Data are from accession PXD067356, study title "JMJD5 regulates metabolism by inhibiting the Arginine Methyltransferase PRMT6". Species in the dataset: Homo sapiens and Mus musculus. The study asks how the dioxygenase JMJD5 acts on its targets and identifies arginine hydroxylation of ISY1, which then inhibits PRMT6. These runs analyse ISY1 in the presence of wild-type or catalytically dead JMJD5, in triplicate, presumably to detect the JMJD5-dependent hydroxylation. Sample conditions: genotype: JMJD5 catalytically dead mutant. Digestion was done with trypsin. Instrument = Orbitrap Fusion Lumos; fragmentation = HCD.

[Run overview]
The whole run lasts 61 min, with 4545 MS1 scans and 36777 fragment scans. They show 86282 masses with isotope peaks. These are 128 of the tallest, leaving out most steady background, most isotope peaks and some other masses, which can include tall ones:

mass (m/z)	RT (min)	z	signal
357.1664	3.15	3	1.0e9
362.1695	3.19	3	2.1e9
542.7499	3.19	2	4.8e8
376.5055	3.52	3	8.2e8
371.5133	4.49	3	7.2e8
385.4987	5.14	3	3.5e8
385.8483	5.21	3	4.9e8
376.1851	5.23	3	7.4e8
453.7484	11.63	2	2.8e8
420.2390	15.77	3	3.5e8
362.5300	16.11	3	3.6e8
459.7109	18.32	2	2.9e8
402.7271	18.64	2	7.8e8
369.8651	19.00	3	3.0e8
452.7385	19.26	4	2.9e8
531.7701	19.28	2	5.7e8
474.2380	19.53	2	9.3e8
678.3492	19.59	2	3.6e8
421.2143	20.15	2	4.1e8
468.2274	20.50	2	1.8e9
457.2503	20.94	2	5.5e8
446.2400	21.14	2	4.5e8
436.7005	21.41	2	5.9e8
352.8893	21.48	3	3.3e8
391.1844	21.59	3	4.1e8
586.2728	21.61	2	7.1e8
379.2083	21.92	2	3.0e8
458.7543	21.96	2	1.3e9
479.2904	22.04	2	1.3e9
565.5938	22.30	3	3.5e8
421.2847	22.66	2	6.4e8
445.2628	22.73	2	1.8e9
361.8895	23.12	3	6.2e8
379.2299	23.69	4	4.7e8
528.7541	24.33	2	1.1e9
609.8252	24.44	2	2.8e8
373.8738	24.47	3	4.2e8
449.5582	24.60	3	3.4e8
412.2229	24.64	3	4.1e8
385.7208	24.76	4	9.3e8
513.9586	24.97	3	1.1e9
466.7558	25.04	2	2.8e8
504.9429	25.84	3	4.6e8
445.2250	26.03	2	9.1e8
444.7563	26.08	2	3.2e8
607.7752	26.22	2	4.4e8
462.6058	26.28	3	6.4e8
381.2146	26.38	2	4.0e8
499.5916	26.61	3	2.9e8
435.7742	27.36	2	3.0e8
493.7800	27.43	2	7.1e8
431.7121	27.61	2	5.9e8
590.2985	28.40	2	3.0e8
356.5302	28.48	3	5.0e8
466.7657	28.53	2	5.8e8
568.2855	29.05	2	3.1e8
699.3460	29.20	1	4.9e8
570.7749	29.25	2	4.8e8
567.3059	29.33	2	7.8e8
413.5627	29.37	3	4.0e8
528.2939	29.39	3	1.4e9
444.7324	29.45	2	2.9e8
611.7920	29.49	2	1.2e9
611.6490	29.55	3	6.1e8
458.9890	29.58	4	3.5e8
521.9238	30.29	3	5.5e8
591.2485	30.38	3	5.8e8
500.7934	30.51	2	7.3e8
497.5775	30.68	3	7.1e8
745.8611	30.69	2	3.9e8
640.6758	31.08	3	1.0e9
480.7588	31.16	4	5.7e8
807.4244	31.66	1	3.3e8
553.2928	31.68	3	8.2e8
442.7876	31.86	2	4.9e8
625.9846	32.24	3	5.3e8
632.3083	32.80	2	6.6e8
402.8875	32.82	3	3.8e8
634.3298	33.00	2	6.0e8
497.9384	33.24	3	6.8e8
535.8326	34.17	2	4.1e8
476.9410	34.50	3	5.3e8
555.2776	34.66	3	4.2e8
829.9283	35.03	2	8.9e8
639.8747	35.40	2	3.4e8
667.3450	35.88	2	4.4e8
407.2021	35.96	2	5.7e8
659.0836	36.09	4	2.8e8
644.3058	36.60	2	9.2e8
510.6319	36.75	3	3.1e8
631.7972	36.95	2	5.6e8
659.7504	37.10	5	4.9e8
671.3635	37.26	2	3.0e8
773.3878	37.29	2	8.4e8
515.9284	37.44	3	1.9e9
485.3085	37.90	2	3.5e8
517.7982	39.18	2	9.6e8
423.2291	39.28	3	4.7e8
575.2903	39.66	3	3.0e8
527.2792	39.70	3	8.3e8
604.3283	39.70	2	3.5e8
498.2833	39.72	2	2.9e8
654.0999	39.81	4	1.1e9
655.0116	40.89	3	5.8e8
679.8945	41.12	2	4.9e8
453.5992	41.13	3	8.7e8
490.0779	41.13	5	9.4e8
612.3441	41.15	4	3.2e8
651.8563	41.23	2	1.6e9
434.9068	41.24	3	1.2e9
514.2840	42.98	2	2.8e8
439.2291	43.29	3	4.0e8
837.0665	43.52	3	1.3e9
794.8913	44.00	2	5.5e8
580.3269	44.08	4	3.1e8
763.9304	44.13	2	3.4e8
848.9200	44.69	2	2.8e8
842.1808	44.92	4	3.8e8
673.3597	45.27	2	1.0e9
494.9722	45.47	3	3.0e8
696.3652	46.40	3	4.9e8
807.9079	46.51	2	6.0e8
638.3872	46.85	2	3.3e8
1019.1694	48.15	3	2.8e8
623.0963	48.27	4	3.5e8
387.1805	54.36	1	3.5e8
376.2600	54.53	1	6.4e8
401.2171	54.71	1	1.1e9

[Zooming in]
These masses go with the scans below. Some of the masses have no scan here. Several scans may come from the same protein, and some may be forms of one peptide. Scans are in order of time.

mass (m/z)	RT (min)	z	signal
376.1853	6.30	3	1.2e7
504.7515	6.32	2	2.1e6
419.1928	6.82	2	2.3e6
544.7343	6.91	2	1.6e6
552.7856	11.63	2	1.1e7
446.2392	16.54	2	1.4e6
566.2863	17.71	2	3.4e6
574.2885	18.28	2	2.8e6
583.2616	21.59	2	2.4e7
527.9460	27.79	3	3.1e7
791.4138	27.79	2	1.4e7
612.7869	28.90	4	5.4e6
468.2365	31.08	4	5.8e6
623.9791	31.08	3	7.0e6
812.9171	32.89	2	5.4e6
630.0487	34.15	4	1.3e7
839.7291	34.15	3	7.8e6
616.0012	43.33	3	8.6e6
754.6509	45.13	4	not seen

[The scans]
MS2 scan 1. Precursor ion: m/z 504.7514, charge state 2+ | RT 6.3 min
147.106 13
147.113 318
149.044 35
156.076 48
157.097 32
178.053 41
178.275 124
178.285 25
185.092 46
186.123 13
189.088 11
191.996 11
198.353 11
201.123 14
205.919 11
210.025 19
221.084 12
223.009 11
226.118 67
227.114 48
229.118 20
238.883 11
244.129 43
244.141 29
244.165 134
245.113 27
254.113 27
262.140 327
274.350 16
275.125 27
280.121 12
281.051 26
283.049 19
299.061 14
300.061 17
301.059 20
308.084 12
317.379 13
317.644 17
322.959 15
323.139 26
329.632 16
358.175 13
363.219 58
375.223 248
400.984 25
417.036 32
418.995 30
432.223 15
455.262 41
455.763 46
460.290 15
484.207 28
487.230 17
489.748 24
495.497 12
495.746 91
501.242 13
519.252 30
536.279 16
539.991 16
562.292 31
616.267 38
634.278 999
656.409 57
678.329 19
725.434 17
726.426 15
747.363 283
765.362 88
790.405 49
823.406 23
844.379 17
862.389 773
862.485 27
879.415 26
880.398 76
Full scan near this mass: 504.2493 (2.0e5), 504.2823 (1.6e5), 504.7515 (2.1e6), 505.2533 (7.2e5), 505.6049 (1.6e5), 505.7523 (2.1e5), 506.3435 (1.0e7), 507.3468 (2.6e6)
Best match: SRSTSDLDK
Confidence: secure, 99%
Explained peaks:
147.113: y1
189.088: ST internal
201.123: DL-28 internal
227.114: b2-17
229.118: DL internal
244.129: y2-18
244.141: b2
245.113: y2-17
262.140: y2
317.644: b6(2+)
375.223: y3
432.223: b4
495.746: prec-18(2+)
501.242: b5-18
519.252: b5
616.267: b6-18
634.278: b6
678.329: y6
747.363: b7
765.362: y7
844.379: b8-18
862.389: b8

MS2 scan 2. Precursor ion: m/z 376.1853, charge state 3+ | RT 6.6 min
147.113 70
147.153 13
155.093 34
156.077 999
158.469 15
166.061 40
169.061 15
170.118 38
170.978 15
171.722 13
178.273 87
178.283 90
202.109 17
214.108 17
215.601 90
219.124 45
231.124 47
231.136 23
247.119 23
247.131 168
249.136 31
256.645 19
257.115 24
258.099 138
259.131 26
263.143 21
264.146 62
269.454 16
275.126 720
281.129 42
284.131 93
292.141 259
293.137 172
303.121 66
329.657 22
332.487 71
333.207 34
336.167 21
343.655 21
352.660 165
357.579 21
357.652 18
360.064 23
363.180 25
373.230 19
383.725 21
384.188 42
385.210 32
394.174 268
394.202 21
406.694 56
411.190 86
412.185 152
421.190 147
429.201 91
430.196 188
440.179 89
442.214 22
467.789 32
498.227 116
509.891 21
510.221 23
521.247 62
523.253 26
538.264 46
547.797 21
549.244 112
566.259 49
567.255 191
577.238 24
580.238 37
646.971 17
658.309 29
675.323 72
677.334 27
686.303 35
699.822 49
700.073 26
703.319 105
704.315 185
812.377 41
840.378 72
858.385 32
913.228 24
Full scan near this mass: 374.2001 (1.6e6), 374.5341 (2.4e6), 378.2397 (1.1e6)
Best match: no peptide assigned

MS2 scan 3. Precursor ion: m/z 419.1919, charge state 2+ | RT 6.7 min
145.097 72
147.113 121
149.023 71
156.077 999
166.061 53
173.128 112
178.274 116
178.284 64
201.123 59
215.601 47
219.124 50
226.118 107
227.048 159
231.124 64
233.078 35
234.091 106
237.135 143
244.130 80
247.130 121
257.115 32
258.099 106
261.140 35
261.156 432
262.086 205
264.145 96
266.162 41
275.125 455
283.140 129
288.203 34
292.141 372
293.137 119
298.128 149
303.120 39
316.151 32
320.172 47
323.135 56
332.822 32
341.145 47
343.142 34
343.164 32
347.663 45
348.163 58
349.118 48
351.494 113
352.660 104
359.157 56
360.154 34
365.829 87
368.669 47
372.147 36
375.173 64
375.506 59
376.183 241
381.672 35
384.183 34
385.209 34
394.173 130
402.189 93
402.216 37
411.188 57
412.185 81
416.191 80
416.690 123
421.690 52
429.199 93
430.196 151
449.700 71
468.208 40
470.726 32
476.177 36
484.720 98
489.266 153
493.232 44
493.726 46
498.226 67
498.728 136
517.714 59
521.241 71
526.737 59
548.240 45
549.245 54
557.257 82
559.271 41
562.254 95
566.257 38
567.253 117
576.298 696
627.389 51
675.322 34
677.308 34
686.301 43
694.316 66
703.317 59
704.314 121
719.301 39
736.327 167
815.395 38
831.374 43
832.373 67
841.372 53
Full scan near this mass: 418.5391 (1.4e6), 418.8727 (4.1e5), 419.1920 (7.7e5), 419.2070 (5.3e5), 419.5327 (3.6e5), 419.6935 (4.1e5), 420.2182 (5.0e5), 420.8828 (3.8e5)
Best match: TC(+57.02)SIDNK
Confidence: secure, 99%
Explained peaks:
147.113: y1
234.091: a2
244.130: y2-17
261.156: y2
262.086: b2
316.151: SID internal
343.164: IDN internal
349.118: b3
359.157: y3-17
360.154: y6-17(2+)
368.669: y6(2+)
376.183: y3
430.196: SIDN internal
489.266: y4
559.271: y5-17
576.298: y5
719.301: y6-17
736.327: y6

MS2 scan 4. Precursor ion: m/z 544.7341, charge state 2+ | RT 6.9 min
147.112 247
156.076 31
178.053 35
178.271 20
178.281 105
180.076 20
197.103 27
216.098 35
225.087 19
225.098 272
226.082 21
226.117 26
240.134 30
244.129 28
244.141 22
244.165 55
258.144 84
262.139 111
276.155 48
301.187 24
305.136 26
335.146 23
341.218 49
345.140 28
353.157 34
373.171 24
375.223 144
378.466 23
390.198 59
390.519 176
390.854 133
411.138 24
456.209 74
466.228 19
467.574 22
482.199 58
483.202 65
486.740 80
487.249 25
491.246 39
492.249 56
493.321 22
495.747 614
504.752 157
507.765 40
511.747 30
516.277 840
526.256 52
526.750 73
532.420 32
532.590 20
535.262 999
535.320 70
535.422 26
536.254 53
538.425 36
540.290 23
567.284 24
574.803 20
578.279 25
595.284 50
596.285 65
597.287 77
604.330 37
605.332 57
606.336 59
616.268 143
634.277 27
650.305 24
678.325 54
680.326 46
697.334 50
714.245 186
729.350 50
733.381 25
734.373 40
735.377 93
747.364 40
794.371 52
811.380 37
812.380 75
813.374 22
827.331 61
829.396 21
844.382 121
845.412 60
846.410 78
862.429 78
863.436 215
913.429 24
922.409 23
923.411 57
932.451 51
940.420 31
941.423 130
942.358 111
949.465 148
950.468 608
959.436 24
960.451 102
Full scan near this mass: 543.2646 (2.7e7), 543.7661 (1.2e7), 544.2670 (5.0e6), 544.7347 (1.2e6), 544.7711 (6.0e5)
Against scan 1, this peptide measures about 79.97 Da heavier. Recurring here: that scan's b2, y1, y2, y3 and y6. Shifted by that mass: that scan's b6 to 714.245, b7 to 827.331, b8 to 942.358.
Best match: SRS(+79.97)TSDLDK
Confidence: probable, 85%
Other candidates: S(+79.97)RSTSDLDK (outside chance, 10%)
Explained peaks under the best match:
147.112: y1
244.129: y2-18
244.141: b2
262.139: y2
375.223: y3
411.138: b3
495.747: prec-98(2+)
616.268: b6-98
678.325: y6
714.245: b6
729.350: b7-98
747.364: y7-98
827.331: b7
844.382: b8-98
942.358: b8

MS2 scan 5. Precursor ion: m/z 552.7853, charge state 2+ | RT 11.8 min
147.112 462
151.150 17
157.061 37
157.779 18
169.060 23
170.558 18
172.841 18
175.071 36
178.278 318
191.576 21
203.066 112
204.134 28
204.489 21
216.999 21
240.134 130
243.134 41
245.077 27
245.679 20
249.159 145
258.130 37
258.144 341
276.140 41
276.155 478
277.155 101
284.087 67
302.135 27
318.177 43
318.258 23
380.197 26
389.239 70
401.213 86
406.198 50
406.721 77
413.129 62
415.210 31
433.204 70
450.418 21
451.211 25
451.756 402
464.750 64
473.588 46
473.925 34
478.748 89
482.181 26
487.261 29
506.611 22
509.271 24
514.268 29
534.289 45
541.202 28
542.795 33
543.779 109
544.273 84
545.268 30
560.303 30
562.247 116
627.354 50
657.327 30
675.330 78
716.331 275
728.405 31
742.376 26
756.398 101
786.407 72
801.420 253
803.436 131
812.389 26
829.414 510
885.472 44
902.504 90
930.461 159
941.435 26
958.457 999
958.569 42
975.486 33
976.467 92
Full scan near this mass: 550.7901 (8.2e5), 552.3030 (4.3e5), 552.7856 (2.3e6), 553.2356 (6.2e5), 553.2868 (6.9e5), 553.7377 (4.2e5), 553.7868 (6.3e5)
Best match: SDVSRGNLEK
Confidence: secure, 99%
Explained peaks:
147.112: y1
175.071: a2
203.066: b2
243.134: LE internal
258.144: y2-18
276.155: y2
302.135: b3
389.239: y3
415.210: b8(2+)
451.756: y8(2+)
509.271: y9(2+)
543.779: prec-18(2+)
544.273: prec-17(2+)
545.268: b5
560.303: y5
716.331: b7
786.407: y7-17
801.420: a8
803.436: y7
812.389: b8-17
829.414: b8
885.472: y8-17
902.504: y8
930.461: a9
941.435: b9-17
958.457: b9
Likely also present: EGDELEDNGK (2+), giving y2 204.134, y3 318.177, y4 433.204, y5 562.247, y6 675.330

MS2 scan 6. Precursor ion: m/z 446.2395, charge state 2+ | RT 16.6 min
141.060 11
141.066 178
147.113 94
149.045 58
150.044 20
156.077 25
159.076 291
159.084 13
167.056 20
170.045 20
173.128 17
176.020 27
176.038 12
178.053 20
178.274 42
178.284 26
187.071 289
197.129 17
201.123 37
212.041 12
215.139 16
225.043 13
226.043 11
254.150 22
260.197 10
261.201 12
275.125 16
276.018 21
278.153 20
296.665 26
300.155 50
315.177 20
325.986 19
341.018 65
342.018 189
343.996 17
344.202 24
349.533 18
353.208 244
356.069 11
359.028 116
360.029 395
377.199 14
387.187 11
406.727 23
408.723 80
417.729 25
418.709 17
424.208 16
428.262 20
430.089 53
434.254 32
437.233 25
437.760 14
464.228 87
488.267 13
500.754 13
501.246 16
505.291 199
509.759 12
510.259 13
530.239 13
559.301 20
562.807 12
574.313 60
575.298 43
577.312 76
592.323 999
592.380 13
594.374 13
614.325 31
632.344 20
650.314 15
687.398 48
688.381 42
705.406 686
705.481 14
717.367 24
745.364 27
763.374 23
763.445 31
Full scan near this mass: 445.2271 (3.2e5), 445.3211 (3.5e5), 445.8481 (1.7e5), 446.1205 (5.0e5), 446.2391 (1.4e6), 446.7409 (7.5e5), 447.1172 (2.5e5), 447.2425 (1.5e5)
Best match: GELSARMK
Confidence: secure, 99%
Explained peaks:
147.113: y1
159.076: a2
173.128: LS-28 internal
187.071: b2
201.123: LS internal
278.153: y2
296.665: y5(2+)
300.155: b3
315.177: SAR internal
344.202: y6-18(2+)
353.208: y6(2+)
387.187: b4
408.723: y7-18(2+)
417.729: y7(2+)
428.262: LSAR internal
434.254: y3
437.233: prec-18(2+)
488.267: y4-17
505.291: y4
574.313: y5-18
575.298: y5-17
592.323: y5
614.325: b6
687.398: y6-18
688.381: y6-17
705.406: y6
717.367: a7
745.364: b7

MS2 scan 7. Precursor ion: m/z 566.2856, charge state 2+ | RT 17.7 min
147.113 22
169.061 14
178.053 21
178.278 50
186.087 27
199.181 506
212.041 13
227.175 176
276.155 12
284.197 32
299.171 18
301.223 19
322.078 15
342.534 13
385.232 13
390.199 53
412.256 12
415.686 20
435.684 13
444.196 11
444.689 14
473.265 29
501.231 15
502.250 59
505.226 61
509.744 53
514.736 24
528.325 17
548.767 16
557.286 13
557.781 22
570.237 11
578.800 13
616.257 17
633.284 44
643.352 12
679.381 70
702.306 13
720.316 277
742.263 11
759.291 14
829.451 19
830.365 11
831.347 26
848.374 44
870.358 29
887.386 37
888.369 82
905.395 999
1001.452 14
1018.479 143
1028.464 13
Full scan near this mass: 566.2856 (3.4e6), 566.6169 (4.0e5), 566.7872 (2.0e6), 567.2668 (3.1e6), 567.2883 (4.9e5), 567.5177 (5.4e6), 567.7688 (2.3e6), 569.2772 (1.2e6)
Best match: LLGQSQDNEK
Confidence: secure, 99%
Explained peaks:
147.113: y1
186.087: GQ internal
199.181: a2
227.175: b2
276.155: y2
284.197: b3
299.171: LGQ internal
390.199: y3
412.256: b4
415.686: y7-18(2+)
444.196: y8-18(2+)
444.689: y8-17(2+)
501.231: y9-17(2+)
505.226: y4
509.744: y9(2+)
557.286: prec-18(2+)
616.257: y5-17
633.284: y5
702.306: y6-18
720.316: y6
830.365: y7-18
831.347: y7-17
848.374: y7
887.386: y8-18
888.369: y8-17
905.395: y8
1001.452: y9-17
1018.479: y9

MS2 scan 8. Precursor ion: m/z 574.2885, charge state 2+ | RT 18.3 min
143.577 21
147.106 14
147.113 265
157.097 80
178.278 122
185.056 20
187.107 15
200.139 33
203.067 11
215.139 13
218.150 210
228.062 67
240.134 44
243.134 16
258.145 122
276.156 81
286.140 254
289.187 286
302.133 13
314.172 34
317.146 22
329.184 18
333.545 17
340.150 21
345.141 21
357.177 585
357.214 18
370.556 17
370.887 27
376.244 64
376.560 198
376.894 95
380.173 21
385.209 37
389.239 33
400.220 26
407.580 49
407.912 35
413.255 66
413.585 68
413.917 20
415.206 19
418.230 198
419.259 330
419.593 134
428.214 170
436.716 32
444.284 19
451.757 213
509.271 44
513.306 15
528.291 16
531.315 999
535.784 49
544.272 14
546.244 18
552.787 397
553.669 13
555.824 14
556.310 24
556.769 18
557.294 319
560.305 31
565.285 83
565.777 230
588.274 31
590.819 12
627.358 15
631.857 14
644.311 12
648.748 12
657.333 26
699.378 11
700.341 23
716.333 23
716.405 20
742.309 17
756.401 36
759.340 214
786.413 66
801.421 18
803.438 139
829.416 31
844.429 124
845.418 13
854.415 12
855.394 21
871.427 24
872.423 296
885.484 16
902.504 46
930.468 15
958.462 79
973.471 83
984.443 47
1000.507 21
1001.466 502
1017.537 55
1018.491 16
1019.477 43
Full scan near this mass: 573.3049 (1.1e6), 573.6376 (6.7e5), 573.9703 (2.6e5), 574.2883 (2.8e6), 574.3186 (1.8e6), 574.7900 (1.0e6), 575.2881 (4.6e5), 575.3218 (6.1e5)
Relative to scan 5, the neutral mass is about 43.01 Da heavier. The peaks in common include scan 5's y1, y2, y3, y5, y7, y8, y8(2+) and y9(2+). Shifted by that mass, divided by the ion's charge: scan 5's b3 to 345.141, b5 to 588.274, b7 to 759.340, b8 to 872.423, b8(2+) to 436.716.
Best match: (+43.01)-SDVSRGNLEK
Confidence: probable, 85%
Other candidates: other (outside chance, 15%)
Explained peaks:
147.113: y1
228.062: b2-18
258.145: y2-18
276.156: y2
302.133: DVS internal
317.146: a3
345.141: b3
357.177: NLE internal
380.173: b7(2+)
389.239: y3
415.206: SRGN internal
436.716: b8(2+)
451.757: y8(2+)
509.271: y9(2+)
560.305: y5
565.285: prec-18(2+)
565.777: prec-17(2+)
588.274: b5
699.378: y6-17
716.405: y6
742.309: b7-17
759.340: b7
786.413: y7-17
803.438: y7
844.429: a8
854.415: b8-18
855.394: b8-17
872.423: b8
885.484: y8-17
902.504: y8
973.471: a9
984.443: b9-17
1000.507: y9-17
1001.466: b9
1017.537: y9

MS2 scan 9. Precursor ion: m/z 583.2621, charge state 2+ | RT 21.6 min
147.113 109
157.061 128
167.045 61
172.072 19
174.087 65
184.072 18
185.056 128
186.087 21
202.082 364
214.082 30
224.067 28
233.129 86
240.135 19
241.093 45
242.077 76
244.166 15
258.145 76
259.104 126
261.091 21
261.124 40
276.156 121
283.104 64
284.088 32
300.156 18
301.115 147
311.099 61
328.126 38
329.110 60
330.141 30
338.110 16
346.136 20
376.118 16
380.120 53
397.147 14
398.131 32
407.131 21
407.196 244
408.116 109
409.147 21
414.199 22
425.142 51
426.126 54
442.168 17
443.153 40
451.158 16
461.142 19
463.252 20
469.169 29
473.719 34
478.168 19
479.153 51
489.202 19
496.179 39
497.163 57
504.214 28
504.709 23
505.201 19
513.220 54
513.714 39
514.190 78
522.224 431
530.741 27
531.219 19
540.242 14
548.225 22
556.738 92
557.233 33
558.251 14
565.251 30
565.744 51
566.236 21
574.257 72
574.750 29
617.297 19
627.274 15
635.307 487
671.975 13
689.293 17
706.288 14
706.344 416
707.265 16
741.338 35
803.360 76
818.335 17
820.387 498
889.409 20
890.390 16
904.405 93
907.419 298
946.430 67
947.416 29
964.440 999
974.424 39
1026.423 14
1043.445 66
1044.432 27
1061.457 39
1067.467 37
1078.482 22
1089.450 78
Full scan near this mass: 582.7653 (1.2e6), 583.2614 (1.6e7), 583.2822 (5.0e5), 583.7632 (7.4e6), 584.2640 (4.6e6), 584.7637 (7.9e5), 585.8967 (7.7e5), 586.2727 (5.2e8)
Best match: SNGSNALDMEK
Confidence: secure, 99%
Explained peaks:
147.113: y1
172.072: NG internal
174.087: a2
184.072: b2-18
185.056: b2-17
186.087: NA internal
202.082: b2
241.093: b3-18
242.077: b3-17
258.145: y2-18
259.104: b3
261.091: ME internal
276.156: y2
300.156: ALD internal
328.126: b4-18
329.110: b4-17
330.141: GSNA internal
346.136: b4
376.118: DME internal
407.196: y3
414.199: NALD internal
442.168: b5-18
443.153: b5-17
473.719: y9-18(2+)
489.202: LDME internal
504.214: y4-18
505.201: y4-17
514.190: b6-17
522.224: y4
530.741: y10-18(2+)
531.219: b6
574.257: prec-18(2+)
574.750: prec-17(2+)
617.297: y5-18
627.274: b7-17
635.307: y5
706.344: y6
803.360: y7-17
820.387: y7
889.409: y8-18
890.390: y8-17
907.419: y8
946.430: y9-18
947.416: y9-17
964.440: y9
1061.457: y10-17
1078.482: y10

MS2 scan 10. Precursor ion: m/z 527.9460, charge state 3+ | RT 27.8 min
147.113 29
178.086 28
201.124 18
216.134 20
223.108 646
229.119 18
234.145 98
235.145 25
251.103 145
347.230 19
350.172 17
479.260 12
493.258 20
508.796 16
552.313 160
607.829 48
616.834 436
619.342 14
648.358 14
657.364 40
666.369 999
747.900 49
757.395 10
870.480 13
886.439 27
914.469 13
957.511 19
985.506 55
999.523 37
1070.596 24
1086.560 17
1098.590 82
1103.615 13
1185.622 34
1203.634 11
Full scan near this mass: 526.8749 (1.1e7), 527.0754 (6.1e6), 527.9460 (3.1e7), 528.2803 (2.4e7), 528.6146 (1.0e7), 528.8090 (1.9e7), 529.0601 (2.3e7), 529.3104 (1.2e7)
Best match: SYVESQRLSNALSK
Confidence: secure, 99%
Explained peaks:
147.113: y1
201.124: y4-17(2+)
216.134: y2-18
223.108: a2
229.119: VE internal
234.145: y2
251.103: b2
347.230: y3
350.172: b3
508.796: y9(2+)
552.313: y10(2+)
607.829: y11-18(2+)
616.834: y11(2+)
619.342: y6
657.364: y12-18(2+)
666.369: y12(2+)
747.900: y13(2+)
1103.615: y10

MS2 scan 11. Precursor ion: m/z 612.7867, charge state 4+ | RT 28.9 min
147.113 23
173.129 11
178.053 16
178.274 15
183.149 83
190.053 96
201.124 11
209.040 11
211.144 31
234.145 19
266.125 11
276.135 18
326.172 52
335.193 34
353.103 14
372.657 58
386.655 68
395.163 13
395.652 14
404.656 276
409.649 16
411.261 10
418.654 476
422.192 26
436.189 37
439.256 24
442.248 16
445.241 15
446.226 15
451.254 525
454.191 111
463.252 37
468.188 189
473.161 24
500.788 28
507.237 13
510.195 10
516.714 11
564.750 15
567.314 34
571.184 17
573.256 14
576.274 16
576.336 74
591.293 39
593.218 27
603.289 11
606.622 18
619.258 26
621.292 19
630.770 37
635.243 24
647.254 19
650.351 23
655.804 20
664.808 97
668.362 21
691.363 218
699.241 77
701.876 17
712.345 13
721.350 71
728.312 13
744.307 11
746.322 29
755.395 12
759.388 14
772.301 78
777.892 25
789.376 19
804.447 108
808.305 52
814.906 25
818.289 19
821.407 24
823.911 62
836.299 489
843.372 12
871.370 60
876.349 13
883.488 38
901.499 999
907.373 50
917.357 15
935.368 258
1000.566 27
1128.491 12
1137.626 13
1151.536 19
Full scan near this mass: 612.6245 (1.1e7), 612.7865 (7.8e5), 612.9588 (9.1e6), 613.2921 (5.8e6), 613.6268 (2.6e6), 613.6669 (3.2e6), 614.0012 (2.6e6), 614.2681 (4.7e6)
Best match: FQSENNSSLISLDSHSSETTHK
Confidence: probable, 90%
Explained peaks:
147.113: y1
276.135: b2
507.237: y9(2+)
564.750: y10(2+)
621.292: y11(2+)
655.804: y12-18(2+)
664.808: y12(2+)
712.345: y13-18(2+)
721.350: y13(2+)
777.892: y14(2+)
789.376: y7
821.407: y15(2+)
876.349: b8-18
1128.491: y10

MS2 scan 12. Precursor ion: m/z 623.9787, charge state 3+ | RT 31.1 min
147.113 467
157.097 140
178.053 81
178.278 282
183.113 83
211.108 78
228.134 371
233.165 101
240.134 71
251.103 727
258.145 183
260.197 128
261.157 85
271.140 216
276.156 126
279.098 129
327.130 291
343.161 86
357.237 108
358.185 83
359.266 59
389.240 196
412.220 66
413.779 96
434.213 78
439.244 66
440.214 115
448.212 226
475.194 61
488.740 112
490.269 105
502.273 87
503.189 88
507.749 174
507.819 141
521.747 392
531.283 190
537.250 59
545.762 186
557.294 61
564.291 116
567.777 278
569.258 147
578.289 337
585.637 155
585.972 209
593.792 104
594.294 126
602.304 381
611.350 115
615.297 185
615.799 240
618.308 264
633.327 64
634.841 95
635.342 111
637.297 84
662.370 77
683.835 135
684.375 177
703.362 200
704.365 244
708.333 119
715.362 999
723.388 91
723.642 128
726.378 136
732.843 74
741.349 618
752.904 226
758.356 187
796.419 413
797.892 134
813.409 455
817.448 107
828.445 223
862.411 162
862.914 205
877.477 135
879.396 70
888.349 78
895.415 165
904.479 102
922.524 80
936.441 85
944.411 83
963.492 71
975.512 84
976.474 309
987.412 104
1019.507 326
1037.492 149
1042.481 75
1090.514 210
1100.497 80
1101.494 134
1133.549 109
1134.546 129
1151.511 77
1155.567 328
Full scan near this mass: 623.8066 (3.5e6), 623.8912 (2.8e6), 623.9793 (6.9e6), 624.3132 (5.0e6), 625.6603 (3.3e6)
Best match: DYSHVRHFLPNDLEK
Confidence: secure, 99%
Explained peaks:
147.113: y1
233.165: FL-28 internal
251.103: a2
258.145: y2-18
261.157: FL internal
276.156: y2
279.098: b2
327.130: PND internal
343.161: NDL internal
358.185: y6(2+)
389.240: y3
440.214: LPND internal
448.212: b7(2+)
475.194: a4
502.273: y12(3+)
503.189: b4
521.747: b8(2+)
531.283: y13(3+)
569.258: PNDLE internal
578.289: b9(2+)
585.637: y14(3+)
585.972: y14(3+) iso1
618.308: y5
634.841: y10(2+)
635.342: y10(2+) iso1
683.835: b11(2+)
684.375: y11(2+)
715.362: y6
732.843: b12-17(2+)
741.349: b12(2+)
752.904: y12(2+)
758.356: b6
796.419: y13(2+)
797.892: b13(2+)
828.445: y7
862.411: b14(2+)
862.914: b14(2+) iso1
895.415: b7
975.512: y8
1042.481: b8
1155.567: b9

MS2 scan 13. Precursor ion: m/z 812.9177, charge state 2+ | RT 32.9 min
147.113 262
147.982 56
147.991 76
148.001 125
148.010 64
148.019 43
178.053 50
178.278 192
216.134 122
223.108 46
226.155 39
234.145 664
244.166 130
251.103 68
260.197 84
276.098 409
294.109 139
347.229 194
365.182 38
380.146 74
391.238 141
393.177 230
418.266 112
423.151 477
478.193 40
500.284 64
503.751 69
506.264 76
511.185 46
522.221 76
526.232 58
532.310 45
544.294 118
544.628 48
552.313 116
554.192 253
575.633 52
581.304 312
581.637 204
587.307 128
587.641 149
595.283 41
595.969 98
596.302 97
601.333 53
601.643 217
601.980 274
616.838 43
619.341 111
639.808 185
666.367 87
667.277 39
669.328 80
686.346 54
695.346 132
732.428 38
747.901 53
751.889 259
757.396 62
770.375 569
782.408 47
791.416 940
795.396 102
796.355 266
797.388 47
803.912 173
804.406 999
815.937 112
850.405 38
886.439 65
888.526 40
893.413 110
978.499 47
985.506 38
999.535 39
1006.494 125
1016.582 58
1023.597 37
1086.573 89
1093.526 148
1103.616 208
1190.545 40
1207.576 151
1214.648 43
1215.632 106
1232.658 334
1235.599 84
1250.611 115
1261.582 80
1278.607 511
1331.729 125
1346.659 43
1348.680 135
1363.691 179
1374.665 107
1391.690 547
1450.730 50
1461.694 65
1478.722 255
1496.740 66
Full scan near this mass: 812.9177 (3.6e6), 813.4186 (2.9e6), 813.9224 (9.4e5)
Relative to scan 10, the neutral mass is about 43.00 Da heavier. The peaks in common include that scan's y2, y3, y6, y10, y10(2+), y11(2+), y12(2+) and y13(2+). Moved by the same mass: scan 10's b2 to 294.109, b3 to 393.177.
Best match: (+43.01)-SYVESQRLSNALSK
Confidence: probable, 85%
Other candidates: other (outside chance, 15%)
Explained peaks:
147.113: y1
216.134: y2-18
234.145: y2
276.098: b2-18
294.109: b2
347.229: y3
365.182: a3
393.177: b3
418.266: y4
500.284: y9-17(2+)
503.751: b8(2+)
522.221: b4
532.310: y5
552.313: y10(2+)
595.283: b10-18(2+)
601.333: y6-18
616.838: y11(2+)
619.341: y6
639.808: b11(2+)
666.367: y12(2+)
732.428: y7
747.901: y13(2+)
803.912: prec-18(2+)
804.406: prec-17(2+)
888.526: y8
893.413: b7
978.499: a8
1006.494: b8
1016.582: y9
1093.526: b9
1103.616: y10
1190.545: b10-17
1207.576: b10
1214.648: y11-18
1215.632: y11-17
1232.658: y11
1250.611: a11
1261.582: b11-17
1278.607: b11
1331.729: y12
1363.691: a12
1374.665: b12-17
1391.690: b12
1450.730: a13
1461.694: b13-17
1478.722: b13

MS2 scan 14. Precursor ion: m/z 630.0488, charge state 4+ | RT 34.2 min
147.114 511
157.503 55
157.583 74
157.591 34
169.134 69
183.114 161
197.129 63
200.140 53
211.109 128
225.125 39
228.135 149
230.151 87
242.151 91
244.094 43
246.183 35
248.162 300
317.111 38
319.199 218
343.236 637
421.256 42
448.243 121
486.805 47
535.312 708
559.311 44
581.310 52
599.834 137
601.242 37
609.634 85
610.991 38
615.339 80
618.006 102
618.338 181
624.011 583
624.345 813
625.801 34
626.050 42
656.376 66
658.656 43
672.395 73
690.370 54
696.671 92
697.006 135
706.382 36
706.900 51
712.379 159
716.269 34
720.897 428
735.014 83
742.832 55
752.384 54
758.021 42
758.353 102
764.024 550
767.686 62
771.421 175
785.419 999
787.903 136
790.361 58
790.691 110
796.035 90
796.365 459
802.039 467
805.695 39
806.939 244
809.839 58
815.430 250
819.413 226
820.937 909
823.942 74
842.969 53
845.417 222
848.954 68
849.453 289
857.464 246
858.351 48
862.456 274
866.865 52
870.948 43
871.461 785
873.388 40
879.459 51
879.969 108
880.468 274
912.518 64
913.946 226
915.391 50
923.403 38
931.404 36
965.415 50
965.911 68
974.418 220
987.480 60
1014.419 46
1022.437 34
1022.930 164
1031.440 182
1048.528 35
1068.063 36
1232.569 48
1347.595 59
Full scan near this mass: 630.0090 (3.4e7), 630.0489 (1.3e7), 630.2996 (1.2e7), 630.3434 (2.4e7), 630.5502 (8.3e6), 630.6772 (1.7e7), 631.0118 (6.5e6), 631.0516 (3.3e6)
Best match: LNSDNFHDANANRGGFDLTDPVK
Confidence: secure, 99%
Explained peaks:
147.114: y1
200.140: a2
211.109: b2-17
228.135: b2
246.183: y2
317.111: NSD internal
343.236: y3
559.311: y5
609.634: y17(3+)
625.801: prec-17(4+)
626.050: prec-17(4+) iso1
658.656: y18(3+)
672.395: y6
696.671: y19(3+)
697.006: y19(3+) iso1
735.014: y20(3+)
752.384: y14(2+)
764.024: y21(3+)
787.903: y15(2+)
802.039: y22(3+)
845.417: y16(2+)
913.946: y17(2+)
923.403: b17(2+)
987.480: y18(2+)
1048.528: y10
Likely also present: LQSLSRRLDELEEATK (3+), giving b2 242.151, y2 248.162, y3 319.199, y4 448.243, y6 690.370, y7 819.413

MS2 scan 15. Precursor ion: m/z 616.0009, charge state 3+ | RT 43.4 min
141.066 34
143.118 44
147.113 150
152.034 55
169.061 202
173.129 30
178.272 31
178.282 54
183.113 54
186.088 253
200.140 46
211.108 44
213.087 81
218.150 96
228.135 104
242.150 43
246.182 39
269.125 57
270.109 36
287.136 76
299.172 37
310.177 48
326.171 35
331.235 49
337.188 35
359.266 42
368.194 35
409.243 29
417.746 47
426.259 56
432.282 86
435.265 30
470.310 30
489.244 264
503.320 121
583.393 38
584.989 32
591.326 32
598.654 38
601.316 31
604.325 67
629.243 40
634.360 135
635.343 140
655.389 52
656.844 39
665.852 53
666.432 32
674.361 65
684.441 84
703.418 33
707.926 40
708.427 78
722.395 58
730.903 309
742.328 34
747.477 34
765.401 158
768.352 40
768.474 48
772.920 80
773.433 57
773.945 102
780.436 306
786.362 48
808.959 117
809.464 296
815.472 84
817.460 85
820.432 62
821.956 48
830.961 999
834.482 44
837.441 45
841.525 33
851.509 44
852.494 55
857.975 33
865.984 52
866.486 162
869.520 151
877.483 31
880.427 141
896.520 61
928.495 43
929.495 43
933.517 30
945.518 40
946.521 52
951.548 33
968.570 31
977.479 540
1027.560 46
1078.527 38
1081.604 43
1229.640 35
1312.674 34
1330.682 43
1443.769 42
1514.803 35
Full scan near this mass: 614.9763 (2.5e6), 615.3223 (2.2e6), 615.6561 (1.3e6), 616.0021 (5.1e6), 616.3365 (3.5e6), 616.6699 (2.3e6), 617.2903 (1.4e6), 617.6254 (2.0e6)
Best match: GQTVLRITPDMMATLAK
Confidence: secure, 99%
Explained peaks:
147.113: y1
169.061: b2-17
186.088: b2
200.140: y2-18
213.087: PD internal
218.150: y2
269.125: b3-18
270.109: b3-17
287.136: b3
331.235: y3
368.194: b4-18
426.259: b8-18(2+)
432.282: y4
435.265: b8(2+)
470.310: TVLR internal
489.244: y9(2+)
503.320: y5
634.360: y6
655.389: b6
665.852: y12-17(2+)
674.361: y12(2+)
722.395: y13-17(2+)
730.903: y13(2+)
765.401: y7
768.474: b7
780.436: y14(2+)
821.956: y15-18(2+)
830.961: y15(2+)
841.525: a8
851.509: b8-18
852.494: b8-17
869.520: b8
880.427: y8
977.479: y9
1078.527: y10
1081.604: b10
1330.682: y12-17
1443.769: y13-17
Likely also present: LNAMLRLGVLQPEVYK (3+), giving b2 228.135, b3 299.172, y2 310.177, y3 409.243, y5 635.343, b9 968.570

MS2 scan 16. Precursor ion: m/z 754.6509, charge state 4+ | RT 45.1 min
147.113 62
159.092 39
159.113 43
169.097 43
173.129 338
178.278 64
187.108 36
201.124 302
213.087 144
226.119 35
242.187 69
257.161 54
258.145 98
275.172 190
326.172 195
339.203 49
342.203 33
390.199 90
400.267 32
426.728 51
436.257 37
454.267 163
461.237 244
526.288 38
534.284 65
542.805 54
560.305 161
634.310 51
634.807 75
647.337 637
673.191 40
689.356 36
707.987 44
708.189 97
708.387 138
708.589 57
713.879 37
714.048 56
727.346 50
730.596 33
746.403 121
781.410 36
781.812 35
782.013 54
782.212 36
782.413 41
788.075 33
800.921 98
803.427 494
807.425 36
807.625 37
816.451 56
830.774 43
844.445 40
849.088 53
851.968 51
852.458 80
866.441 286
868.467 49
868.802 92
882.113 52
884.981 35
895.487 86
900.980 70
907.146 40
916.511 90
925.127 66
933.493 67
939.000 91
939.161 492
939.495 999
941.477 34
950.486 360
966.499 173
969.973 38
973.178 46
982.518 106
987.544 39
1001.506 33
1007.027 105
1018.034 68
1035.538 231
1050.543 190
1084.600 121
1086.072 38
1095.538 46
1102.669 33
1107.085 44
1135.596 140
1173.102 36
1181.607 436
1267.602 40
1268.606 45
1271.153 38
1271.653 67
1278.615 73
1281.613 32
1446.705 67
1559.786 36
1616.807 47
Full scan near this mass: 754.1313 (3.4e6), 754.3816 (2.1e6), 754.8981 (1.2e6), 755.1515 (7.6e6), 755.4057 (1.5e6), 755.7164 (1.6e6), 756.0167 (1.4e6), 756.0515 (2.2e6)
Best match: VTPDLKPTEASSSAFRLMPALGVSVADQK
Confidence: secure, 99%
Explained peaks:
147.113: y1
159.113: VS-28 internal
169.097: PA internal
173.129: a2
187.108: VS internal
201.124: b2
213.087: PD internal
242.187: LK internal
257.161: y2-18
258.145: y2-17
275.172: y2
326.172: PDL internal
339.203: PALG internal
390.199: y3
454.267: PDLK internal
461.237: y4
526.288: b5
542.805: y11(2+)
560.305: y5
647.337: y6
746.403: y7
788.075: y23(3+)
803.427: y8
816.451: y15(2+)
830.774: y24(3+)
844.445: b16(2+)
851.968: y16(2+)
852.458: b25(3+)
868.467: y25(3+)
868.802: y25(3+) iso1
895.487: y17(2+)
900.980: b17(2+)
916.511: y9
939.000: y18(2+)
939.161: y27(3+)
939.495: y27(3+) iso1
966.499: b18(2+)
982.518: y19(2+)
987.544: y10
1018.034: y20(2+)
1035.538: b10-17
1050.543: b20(2+)
1084.600: y11
1107.085: b21(2+)
1135.596: b22(2+)
1173.102: y23-17(2+)
1181.607: y23(2+)

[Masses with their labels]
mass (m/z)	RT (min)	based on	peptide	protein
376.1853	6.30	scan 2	unknown	-
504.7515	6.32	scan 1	SRSTSDLDK	CEP192
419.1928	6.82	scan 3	TC(+57.02)SIDNK	CEP192
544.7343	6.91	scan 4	SRS(+79.97)TSDLDK (site uncertain)	CEP192
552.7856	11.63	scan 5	SDVSRGNLEK	CEP192
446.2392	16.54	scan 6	GELSARMK	RAB3GAP1
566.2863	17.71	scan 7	LLGQSQDNEK	NFRKB
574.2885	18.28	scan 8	(+43.01)-SDVSRGNLEK	CEP192
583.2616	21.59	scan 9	SNGSNALDMEK	CEP192
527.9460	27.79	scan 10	SYVESQRLSNALSK	CEP192
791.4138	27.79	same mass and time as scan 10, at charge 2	SYVESQRLSNALSK	CEP192
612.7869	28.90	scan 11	FQSENNSSLISLDSHSSETTHK	CEP192
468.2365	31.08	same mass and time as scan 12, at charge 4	DYSHVRHFLPNDLEK	CEP192
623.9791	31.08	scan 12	DYSHVRHFLPNDLEK	CEP192
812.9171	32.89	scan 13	(+43.01)-SYVESQRLSNALSK	CEP192
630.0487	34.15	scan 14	LNSDNFHDANANRGGFDLTDPVK	CEP192
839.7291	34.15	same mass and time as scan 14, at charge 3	LNSDNFHDANANRGGFDLTDPVK	CEP192
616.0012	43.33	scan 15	GQTVLRITPDMMATLAK	NFRKB
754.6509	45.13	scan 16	VTPDLKPTEASSSAFRLMPALGVSVADQK	NFRKB

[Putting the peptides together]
- Scans 1, 3, 4, 5, 8, 9, 10, 11, 12, 13 and 14: 8 peptides of Centrosomal protein of 192 kDa (CEP192, Q8TEP8). These scans cover residues 104-117, 274-295, 369-391, 563-571, 625-634, 758-783 and 881-887 of its 2537 residues.
- Scans 7, 15 and 16: 3 peptides of Nuclear factor related to kappa-B-binding protein (NFRKB, Q6P4R8). These scans cover residues 460-469, 966-982 and 1044-1072 of its 1299 residues.